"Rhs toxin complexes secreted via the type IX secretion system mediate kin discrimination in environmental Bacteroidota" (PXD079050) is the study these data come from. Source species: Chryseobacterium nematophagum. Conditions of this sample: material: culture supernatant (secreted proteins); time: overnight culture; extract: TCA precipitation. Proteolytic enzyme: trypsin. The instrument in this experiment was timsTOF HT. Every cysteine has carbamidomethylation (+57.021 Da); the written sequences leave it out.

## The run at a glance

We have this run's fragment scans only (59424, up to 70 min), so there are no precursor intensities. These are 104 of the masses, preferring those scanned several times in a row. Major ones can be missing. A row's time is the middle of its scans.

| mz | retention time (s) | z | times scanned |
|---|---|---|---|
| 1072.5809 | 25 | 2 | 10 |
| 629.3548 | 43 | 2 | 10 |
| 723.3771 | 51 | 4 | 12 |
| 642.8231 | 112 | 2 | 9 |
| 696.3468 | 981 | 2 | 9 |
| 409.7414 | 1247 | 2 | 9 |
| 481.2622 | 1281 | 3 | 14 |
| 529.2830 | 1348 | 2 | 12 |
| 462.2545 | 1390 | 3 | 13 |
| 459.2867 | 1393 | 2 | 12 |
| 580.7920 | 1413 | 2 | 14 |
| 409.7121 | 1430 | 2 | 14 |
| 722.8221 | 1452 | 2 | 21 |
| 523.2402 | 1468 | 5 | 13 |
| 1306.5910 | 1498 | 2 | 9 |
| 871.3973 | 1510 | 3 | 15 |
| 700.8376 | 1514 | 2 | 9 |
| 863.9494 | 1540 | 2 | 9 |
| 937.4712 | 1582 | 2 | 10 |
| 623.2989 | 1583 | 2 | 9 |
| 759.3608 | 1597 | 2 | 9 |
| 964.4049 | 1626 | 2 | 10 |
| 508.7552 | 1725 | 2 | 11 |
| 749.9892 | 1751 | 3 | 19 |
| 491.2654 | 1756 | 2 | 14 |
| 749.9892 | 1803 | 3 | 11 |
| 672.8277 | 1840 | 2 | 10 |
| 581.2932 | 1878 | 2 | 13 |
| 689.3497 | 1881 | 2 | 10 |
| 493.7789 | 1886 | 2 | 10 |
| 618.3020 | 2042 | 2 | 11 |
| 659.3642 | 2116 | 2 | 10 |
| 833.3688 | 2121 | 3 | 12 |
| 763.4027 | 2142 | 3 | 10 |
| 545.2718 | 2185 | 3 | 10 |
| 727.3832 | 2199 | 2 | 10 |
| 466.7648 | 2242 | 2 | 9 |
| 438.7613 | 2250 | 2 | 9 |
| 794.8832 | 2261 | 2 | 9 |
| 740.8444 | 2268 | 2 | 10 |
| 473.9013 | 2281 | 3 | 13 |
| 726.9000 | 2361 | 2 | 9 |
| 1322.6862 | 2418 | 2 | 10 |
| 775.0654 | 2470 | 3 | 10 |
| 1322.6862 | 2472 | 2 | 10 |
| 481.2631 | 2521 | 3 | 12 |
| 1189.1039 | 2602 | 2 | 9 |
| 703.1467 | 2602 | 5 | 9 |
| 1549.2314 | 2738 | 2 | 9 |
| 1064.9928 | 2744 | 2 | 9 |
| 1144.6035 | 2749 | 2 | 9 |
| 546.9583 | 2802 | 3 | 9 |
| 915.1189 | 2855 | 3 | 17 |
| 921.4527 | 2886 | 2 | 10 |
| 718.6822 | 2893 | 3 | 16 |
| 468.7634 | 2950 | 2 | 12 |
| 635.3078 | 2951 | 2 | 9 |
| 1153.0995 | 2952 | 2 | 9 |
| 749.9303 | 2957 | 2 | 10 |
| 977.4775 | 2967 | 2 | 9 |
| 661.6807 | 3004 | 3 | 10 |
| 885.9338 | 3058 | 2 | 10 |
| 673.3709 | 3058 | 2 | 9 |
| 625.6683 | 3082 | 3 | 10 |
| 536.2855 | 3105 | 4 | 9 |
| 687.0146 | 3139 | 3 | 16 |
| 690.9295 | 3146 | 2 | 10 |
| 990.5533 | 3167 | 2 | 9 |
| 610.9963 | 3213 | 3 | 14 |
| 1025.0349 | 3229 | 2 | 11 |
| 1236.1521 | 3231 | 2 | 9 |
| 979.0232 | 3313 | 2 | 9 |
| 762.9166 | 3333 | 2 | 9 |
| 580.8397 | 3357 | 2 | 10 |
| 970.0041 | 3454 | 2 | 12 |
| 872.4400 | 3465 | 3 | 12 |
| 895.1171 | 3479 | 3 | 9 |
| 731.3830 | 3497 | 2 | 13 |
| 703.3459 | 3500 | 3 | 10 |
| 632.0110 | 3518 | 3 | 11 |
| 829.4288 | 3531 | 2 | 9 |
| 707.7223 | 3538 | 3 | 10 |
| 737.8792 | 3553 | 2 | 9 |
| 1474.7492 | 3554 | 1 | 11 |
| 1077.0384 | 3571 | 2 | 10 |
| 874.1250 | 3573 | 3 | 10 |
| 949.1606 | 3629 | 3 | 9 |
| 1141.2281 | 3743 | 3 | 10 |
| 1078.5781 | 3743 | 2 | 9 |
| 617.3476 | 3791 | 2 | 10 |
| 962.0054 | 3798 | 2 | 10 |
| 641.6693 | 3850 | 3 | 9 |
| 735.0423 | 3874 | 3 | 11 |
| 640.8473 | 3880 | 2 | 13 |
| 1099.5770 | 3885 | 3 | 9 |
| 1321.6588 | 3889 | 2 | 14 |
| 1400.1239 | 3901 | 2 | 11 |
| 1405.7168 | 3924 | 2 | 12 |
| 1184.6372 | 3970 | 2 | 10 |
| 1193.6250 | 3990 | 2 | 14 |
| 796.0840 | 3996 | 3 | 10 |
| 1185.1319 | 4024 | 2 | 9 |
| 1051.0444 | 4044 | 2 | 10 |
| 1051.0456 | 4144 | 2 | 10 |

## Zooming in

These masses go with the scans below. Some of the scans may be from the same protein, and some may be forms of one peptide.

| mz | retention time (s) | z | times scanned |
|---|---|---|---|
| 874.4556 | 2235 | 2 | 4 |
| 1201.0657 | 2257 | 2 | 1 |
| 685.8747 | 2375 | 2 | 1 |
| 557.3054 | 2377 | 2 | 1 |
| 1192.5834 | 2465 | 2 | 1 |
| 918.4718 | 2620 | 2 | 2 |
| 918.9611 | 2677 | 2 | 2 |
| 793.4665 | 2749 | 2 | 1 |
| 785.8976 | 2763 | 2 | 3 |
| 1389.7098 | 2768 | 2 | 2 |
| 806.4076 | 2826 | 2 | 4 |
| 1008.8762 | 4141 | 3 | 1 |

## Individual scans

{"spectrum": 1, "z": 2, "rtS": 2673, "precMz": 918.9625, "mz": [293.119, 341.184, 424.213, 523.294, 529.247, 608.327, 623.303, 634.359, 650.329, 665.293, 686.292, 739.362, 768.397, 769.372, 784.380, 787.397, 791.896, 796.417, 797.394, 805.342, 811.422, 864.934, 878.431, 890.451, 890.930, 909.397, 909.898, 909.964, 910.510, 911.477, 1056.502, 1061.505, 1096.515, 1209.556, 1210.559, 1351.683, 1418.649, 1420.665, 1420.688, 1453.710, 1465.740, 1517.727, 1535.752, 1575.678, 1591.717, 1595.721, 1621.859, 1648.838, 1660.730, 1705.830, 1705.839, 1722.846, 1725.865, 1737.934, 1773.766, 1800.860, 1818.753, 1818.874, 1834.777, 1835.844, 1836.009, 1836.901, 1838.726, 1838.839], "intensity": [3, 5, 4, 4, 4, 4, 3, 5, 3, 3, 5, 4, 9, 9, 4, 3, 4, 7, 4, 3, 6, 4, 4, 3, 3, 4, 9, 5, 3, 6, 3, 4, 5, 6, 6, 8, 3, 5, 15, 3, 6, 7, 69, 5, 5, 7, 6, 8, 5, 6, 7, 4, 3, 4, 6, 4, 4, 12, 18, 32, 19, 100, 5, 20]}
Identified fragments:
mz,ion
634.359,y6
911.477,y8 +NY
1535.752,y14
1648.838,y15 +L
811.422,b8
1420.688,y13-H2O
1517.727,y14-H2O
909.964,p-H2O 2+
What it could be:
1) STLPQVNAN[+0.9840]NYSGVKFP, probability 40%
2) STLPQ[+0.9840]VNANNYSGVKFP, probability 10%
Localization is not certain.
From: G-D-S-L family lipolytic protein (D1632_02815, A0A3M7LH98), if the peptide is right

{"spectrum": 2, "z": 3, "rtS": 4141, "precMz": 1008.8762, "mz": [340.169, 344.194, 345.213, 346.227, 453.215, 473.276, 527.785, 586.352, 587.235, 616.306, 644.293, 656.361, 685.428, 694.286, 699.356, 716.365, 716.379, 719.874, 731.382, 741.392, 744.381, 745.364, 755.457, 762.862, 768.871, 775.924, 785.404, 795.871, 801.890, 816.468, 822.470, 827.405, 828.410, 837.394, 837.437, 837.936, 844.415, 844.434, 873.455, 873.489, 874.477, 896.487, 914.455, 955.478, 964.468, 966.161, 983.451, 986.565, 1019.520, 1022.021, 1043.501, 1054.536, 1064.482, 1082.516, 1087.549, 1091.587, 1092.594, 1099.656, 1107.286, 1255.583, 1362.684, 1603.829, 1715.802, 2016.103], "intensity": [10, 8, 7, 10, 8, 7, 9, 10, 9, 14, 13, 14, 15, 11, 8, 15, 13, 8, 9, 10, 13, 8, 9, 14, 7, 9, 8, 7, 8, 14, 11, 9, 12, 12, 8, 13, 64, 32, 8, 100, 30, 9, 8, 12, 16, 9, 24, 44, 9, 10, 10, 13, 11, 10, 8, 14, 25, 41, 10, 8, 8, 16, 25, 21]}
Identified fragments:
mz,ion
345.213,y3 +PTK
473.276,y4 +Q
586.352,y5 +I
685.428,y6 +V
816.468,y7 +M
873.489,y8 +G
986.565,y9 +L
1099.656,y10 +L
716.379,b8
844.434,b9 +Q
453.215,b6-NH3
699.356,b8-NH3
827.405,b9-NH3
What it could be:
1) LAGGGNFVQPLMADNNGGLVLLGMVIQPTK, probability 90%
From: G-D-S-L family lipolytic protein (D1632_02815, A0A3M7LH98)

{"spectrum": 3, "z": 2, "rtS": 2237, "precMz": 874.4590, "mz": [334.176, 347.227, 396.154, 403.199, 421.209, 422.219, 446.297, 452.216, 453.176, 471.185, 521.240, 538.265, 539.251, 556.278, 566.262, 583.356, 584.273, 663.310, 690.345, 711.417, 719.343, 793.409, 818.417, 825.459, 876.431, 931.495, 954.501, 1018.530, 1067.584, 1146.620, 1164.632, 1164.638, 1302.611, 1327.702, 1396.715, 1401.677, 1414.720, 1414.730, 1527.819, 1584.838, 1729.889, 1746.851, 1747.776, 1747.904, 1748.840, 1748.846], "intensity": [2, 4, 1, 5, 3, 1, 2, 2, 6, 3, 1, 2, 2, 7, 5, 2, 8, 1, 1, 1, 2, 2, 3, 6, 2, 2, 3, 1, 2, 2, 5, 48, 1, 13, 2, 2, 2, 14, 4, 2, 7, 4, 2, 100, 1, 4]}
Identified fragments:
mz,ion
347.227,y3 +LSK
446.297,y4 +V
583.356,y5 +H
711.417,y6 +Q
825.459,y7 +N
954.501,y8 +E
1067.584,y9 +L
1164.638,y10 +P
1327.702,y11 +Y
1414.730,y12 +S
1527.819,y13 +I
1584.838,y14 +G
334.176,b3 +YGI
421.209,b4 +S
584.273,b5 +Y
1302.611,b11
1401.677,b12 +V
1146.620,y10-H2O
1396.715,y12-H2O
403.199,b4-H2O
566.262,b5-H2O
663.310,b6-H2O
556.278,a5
1747.904,p
719.343,int PLENQH
What it could be:
1) YGISYPLENQHVLSK, probability 99%
From: G-D-S-L family lipolytic protein (D1632_02815, A0A3M7LH98)

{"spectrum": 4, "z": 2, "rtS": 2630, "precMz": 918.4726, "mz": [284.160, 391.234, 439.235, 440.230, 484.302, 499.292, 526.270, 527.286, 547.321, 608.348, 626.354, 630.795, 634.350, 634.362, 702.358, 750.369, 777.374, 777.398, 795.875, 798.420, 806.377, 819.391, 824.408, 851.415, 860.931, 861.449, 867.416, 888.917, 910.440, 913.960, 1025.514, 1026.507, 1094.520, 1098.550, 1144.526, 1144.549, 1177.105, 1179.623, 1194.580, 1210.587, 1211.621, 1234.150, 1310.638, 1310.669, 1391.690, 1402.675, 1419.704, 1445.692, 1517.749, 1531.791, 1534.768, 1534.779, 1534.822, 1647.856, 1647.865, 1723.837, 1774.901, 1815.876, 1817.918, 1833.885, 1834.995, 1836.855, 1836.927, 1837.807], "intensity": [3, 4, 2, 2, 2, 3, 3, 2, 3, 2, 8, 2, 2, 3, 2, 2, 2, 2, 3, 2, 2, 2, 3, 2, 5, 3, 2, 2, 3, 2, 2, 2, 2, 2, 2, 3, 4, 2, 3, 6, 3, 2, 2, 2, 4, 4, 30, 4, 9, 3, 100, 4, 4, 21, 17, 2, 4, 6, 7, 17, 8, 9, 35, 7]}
Identified fragments:
mz,ion
391.234,y3 +KFP
547.321,y5 +GV
634.350,y6 +S
1025.514,y9 +NNY
1210.587,y11 +NA
1534.768,y14 +PQV
1647.856,y15 +L
527.286,b5
626.354,b6 +V
1445.692,b14
860.931,b16 2+ +KF
1419.704,y13-H2O
1517.749,y14-NH3
284.160,b3-H2O
608.348,b6-H2O
499.292,a5
What it could be:
1) STLPQVNANNYSGVKFP, probability 99%
From: G-D-S-L family lipolytic protein (D1632_02815, A0A3M7LH98)

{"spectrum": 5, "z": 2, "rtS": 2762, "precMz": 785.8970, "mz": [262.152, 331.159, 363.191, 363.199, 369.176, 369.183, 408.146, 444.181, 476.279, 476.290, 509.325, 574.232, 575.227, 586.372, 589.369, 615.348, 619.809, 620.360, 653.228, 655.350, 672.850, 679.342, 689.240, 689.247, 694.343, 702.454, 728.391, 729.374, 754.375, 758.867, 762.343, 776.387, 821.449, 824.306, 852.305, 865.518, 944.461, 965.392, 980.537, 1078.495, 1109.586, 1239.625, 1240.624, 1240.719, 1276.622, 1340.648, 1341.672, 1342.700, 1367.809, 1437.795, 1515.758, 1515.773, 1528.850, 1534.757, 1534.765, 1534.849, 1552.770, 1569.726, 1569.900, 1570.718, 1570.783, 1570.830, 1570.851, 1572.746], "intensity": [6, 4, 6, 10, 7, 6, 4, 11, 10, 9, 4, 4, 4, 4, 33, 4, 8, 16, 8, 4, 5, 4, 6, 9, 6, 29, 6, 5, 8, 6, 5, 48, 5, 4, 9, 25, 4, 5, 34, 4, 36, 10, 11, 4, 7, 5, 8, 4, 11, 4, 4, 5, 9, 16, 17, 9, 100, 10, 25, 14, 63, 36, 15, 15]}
Identified fragments:
mz,ion
262.152,y2 +SR
363.199,y3 +T
476.279,y4 +L
589.369,y5 +L
702.454,y6 +I
865.518,y7 +Y
980.537,y8 +D
1109.586,y9 +E
1240.624,y10 +M
1341.672,y11 +T
331.159,b3 +QTT
689.247,b6-NH3
852.305,b7-NH3
965.392,b8-NH3
1570.783,p
What it could be:
1) QTTMEDYILLTSR, probability 99%
From: G-D-S-L family lipolytic protein (D1632_02815, A0A3M7LH98)

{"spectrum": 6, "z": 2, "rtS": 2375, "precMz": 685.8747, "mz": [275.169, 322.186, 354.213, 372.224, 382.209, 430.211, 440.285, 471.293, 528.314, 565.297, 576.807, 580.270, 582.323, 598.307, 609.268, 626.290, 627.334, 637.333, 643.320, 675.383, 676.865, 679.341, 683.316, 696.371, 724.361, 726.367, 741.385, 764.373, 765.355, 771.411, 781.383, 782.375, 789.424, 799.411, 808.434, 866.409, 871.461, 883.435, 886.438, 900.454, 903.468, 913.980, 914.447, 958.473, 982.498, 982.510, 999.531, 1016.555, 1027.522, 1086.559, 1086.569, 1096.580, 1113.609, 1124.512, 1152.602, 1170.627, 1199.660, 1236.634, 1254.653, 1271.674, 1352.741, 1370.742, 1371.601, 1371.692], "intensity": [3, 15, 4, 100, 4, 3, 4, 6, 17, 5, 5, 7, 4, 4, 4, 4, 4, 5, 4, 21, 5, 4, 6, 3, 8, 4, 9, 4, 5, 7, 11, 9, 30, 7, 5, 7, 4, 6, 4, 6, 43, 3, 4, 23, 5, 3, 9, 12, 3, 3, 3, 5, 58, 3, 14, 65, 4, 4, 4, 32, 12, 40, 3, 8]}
Identified fragments:
mz,ion
275.169,y3 +GAK
372.224,y4 +P
471.293,y5 +V
528.314,y6 +G
675.383,y7 +F
789.424,y8 +N
903.468,y9 +N
1016.555,y10 +L
1113.609,y11 +P
1170.627,y12 +G
1271.674,y13 +T
582.323,b6
696.371,b7 +N
900.454,b9 +FG
999.531,b10 +V
1096.580,b11 +P
354.213,y4-H2O
886.438,y9-NH3
1254.653,y13-NH3
627.334,y13-H2O 2+
565.297,b6-NH3
679.341,b7-NH3
883.435,b9-NH3
982.498,b10-NH3
676.865,p-H2O 2+
1370.742,p
382.209,int GPLN
643.320,int PLNNFG
What it could be:
1) VTGPLNNFGVPGAK, probability 99%
From: G-D-S-L family lipolytic protein (D1632_02815, A0A3M7LH98)

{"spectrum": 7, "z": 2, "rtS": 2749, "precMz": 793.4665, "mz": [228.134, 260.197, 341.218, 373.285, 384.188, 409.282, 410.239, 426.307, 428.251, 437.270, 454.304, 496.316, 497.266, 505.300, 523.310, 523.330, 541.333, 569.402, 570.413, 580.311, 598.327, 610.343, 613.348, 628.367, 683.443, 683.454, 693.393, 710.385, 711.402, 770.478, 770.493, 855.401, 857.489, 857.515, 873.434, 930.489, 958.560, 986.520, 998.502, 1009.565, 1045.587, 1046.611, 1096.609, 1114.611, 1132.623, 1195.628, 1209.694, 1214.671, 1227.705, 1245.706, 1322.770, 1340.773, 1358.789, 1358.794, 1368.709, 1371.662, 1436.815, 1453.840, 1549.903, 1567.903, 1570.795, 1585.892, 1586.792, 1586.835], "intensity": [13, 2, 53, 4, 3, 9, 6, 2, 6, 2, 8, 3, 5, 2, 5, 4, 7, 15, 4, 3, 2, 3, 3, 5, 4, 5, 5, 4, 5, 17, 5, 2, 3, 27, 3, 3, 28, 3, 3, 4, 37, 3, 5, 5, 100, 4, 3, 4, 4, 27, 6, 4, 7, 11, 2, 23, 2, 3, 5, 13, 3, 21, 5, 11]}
Identified fragments:
mz,ion
260.197,y2 +IK
373.285,y3 +L
569.402,y5 +PV
683.443,y6 +N
770.478,y7 +S
857.515,y8 +S
958.560,y9 +T
1045.587,y10 +S
1132.623,y11 +S
1245.706,y12 +L
1358.789,y13 +L
228.134,b2 +IN
341.218,b3 +L
454.304,b4 +L
541.333,b5 +S
628.367,b6 +S
1114.611,y11-H2O
1227.705,y12-H2O
1340.773,y13-H2O
523.330,b5-H2O
711.402,b7-H2O
1195.628,b12-H2O
426.307,a4
428.251,int NLLS
What it could be:
1) INLLSSTSSNPVLIK, probability 99%
From: G-D-S-L family lipolytic protein (D1632_02815, A0A3M7LH98)

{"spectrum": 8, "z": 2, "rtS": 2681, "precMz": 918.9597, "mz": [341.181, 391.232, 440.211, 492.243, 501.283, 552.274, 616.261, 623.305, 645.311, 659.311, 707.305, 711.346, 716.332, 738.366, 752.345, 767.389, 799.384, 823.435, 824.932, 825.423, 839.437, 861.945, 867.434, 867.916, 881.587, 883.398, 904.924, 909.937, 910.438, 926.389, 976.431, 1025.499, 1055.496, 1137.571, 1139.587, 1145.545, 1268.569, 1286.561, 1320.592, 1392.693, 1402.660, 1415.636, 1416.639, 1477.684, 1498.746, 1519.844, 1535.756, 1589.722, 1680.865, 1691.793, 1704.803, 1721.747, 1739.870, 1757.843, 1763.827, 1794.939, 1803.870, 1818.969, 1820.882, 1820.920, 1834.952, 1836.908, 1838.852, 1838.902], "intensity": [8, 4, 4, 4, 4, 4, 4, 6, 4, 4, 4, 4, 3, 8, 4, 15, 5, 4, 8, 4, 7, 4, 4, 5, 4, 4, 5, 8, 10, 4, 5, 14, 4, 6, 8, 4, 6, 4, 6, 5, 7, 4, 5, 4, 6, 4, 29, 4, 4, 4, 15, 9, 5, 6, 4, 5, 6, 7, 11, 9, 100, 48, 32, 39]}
Identified fragments:
mz,ion
391.232,y3 +KFP
1025.499,y9
1535.756,y14
824.932,y15 2+ +L
711.346,y13-NH3 2+
1704.803,b16-NH3
909.937,p-H2O 2+
910.438,p-NH3 2+
1836.908,p
What it could be:
1) STLPQ[+0.9840]VNANNYSGVKFP, probability 25%
2) STLPQVN[+0.9840]ANNYSGVKFP, probability 20%
Localization is not certain.
From: G-D-S-L family lipolytic protein (D1632_02815, A0A3M7LH98), if the peptide is right

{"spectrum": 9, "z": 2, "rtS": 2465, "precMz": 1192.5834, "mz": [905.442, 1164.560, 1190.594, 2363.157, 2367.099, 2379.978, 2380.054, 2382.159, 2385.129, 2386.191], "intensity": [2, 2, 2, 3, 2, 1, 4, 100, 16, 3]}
Identified fragments:
mz,ion
905.442,y8
1164.560,y11 +SAT
What it could be:
1) SFTNGSPDITTVSATPTTDVMNK, probability 60%
From: a variant or close relative of G-D-S-L family lipolytic protein (D1632_02815, A0A3M7LH98), if the peptide is right

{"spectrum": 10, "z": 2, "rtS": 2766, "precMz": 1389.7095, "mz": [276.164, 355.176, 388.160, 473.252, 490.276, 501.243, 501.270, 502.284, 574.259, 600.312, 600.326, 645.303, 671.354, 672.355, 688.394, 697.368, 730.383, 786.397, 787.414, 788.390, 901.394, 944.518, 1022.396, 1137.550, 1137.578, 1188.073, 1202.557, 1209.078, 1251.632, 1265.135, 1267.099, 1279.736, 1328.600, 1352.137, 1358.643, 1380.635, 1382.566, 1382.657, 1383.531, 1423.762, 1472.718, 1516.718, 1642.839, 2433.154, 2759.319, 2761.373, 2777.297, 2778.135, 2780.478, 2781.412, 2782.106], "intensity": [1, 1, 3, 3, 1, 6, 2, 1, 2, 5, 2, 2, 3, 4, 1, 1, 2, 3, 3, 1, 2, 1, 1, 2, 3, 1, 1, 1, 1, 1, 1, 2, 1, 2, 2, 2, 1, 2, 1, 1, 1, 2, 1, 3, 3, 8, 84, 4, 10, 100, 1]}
Identified fragments:
mz,ion
697.368,y5
388.160,b3 +SYH
501.243,b4 +L
600.312,b5 +V
671.354,b6 +A
1358.643,b13
473.252,a4
What it could be:
1) SYHLVAPNYGNAAGILPGTANPYYVR, probability 90%
From: G-D-S-L family lipolytic protein (D1632_02815, A0A3M7LH98)

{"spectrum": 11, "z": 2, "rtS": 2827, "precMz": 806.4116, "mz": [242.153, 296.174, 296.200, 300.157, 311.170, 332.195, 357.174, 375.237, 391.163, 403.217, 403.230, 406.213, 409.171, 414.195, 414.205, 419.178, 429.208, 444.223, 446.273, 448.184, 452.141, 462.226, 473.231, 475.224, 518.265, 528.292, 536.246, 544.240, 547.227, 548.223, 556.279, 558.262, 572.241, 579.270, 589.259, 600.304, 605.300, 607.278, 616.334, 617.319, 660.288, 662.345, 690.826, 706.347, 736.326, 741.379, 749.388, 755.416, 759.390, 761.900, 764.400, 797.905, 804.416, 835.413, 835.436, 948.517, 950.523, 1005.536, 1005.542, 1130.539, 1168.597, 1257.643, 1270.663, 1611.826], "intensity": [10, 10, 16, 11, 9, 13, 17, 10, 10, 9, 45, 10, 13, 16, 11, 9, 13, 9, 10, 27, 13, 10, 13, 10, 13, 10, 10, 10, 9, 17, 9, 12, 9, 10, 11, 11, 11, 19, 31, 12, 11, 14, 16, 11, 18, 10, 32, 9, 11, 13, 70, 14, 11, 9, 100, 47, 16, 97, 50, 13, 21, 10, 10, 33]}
Identified fragments:
mz,ion
332.195,y3 +NAK
403.230,y4 +A
518.265,y5 +D
617.319,y6 +V
764.400,y7 +F
835.436,y8 +A
948.517,y9 +L
1005.536,y10 +G
1168.597,y11 +Y
242.153,b3 +GLA
357.174,b4 +D
607.278,b6 +SY
600.304,y6-NH3
589.259,b6-H2O
797.905,p-NH3 2+
300.157,int LAD
What it could be:
1) GLADSYGLAFVDANAK, probability 99%
From: G-D-S-L family lipolytic protein (D1632_02815, A0A3M7LH98)

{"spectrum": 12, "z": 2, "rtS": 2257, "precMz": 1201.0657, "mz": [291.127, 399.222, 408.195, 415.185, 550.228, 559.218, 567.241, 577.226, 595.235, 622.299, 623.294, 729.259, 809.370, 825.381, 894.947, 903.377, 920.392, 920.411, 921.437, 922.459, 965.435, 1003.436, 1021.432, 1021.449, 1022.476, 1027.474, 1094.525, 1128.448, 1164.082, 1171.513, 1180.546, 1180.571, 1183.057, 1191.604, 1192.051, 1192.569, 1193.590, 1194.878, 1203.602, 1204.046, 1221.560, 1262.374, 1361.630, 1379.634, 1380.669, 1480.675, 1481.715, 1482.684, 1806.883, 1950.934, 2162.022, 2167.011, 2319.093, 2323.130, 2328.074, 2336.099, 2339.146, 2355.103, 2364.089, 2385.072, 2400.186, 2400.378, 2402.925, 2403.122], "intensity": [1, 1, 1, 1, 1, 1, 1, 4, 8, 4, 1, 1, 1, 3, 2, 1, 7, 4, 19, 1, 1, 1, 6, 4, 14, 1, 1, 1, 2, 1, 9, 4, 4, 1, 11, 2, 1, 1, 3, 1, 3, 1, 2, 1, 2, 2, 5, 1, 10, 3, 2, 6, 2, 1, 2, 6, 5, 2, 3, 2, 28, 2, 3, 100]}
Identified fragments:
mz,ion
408.195,y3 +M[+15.9949]NK
921.437,y8
1022.476,y9 +T
1180.546,y11 +SA
1380.669,y13 +TV
1481.715,y14 +T
1806.883,y17 +PDI
1950.934,y19 +GS
2167.011,y21 +TD
595.235,b6
920.392,b9 +PDI
1021.449,b10 +T
1221.560,b12 +TV
1379.634,b14 +SA
1480.675,b15 +T
894.947,y17-H2O 2+
577.226,b6-H2O
1003.436,b10-H2O
1361.630,b14-H2O
567.241,a6
1192.051,p-H2O 2+
415.185,int PTTD
What it could be:
1) SFTDGSPDITTVSATPTTDVM[+15.9949]NK, probability 90%
From: G-D-S-L family lipolytic protein (D1632_02815, A0A3M7LH98)

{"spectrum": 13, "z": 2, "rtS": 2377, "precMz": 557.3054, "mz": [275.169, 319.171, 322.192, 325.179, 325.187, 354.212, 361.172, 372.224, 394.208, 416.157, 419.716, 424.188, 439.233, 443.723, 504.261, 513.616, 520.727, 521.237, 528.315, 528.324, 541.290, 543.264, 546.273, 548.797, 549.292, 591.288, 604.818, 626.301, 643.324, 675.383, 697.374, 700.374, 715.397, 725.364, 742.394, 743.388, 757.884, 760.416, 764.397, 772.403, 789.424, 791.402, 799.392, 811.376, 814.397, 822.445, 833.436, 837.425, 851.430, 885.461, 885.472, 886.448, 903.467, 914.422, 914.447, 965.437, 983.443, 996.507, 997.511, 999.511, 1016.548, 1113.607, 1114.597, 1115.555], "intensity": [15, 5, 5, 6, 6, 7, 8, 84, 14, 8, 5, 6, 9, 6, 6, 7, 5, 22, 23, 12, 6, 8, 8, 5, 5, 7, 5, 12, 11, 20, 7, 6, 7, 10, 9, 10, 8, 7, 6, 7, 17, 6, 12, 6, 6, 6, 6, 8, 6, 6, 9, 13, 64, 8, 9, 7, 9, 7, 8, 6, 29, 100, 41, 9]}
Relative to scan 6, the neutral mass is about 257.14 Da lighter. The peaks in common include scan 6's y3, y4, y6, y7, y8, y9 and y10. Moved by the same mass: scan 6's b6 to 325.187 (b3 here), b7 to 439.233 (b4 here), b9 to 643.324 (b6 here), b10 to 742.394 (b7 here).
Identified fragments:
mz,ion
275.169,y3 +GAK
372.224,y4 +P
528.315,y6 +GV
675.383,y7 +F
789.424,y8 +N
903.467,y9 +N
1016.548,y10 +L
325.187,b3 +PLN
439.233,b4 +N
643.324,b6 +FG
742.394,b7 +V
354.212,y4-H2O
772.403,y8-NH3
886.448,y9-NH3
443.723,y9-NH3 2+
999.511,y10-NH3
626.301,b6-NH3
725.364,b7-NH3
548.797,p-NH3 2+
1113.607,p
What it could be:
1) PLNNFGVPGAK, probability 99%
From: G-D-S-L family lipolytic protein (D1632_02815, A0A3M7LH98)

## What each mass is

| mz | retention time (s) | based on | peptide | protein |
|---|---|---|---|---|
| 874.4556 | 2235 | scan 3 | YGISYPLENQHVLSK | G-D-S-L family lipolytic protein (A0A3M7LH98) |
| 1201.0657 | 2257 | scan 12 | SFTDGSPDITTVSATPTTDVM[+15.9949]NK | G-D-S-L family lipolytic protein (A0A3M7LH98) |
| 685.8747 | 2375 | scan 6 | VTGPLNNFGVPGAK | G-D-S-L family lipolytic protein (A0A3M7LH98) |
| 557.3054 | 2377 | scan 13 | PLNNFGVPGAK | G-D-S-L family lipolytic protein (A0A3M7LH98) |
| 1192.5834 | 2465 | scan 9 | SFTNGSPDITTVSATPTTDVMNK (uncertain) | a variant or close relative of G-D-S-L family lipolytic protein (A0A3M7LH98), if the peptide is right |
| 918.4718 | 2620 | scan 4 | STLPQVNANNYSGVKFP | G-D-S-L family lipolytic protein (A0A3M7LH98) |
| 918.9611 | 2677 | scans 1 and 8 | STLPQVNAN[+0.9840]NYSGVKFP (only a guess) | G-D-S-L family lipolytic protein (A0A3M7LH98), if the peptide is right |
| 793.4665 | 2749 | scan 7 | INLLSSTSSNPVLIK | G-D-S-L family lipolytic protein (A0A3M7LH98) |
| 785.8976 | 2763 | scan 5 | QTTMEDYILLTSR | G-D-S-L family lipolytic protein (A0A3M7LH98) |
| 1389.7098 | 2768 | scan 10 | SYHLVAPNYGNAAGILPGTANPYYVR | G-D-S-L family lipolytic protein (A0A3M7LH98) |
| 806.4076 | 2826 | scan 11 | GLADSYGLAFVDANAK | G-D-S-L family lipolytic protein (A0A3M7LH98) |
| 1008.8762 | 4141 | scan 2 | LAGGGNFVQPLMADNNGGLVLLGMVIQPTK | G-D-S-L family lipolytic protein (A0A3M7LH98) |

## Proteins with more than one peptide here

- Scans 2, 3, 4, 5, 6, 7, 10, 11, 12 and 13: 10 peptides of G-D-S-L family lipolytic protein (D1632_02815, A0A3M7LH98). These scans cover residues 78-107, 112-174, 311-325, 361-373, 390-404, 423-438 and 494-510 of its 510 residues. Scans 1, 8 and 9 may belong here too.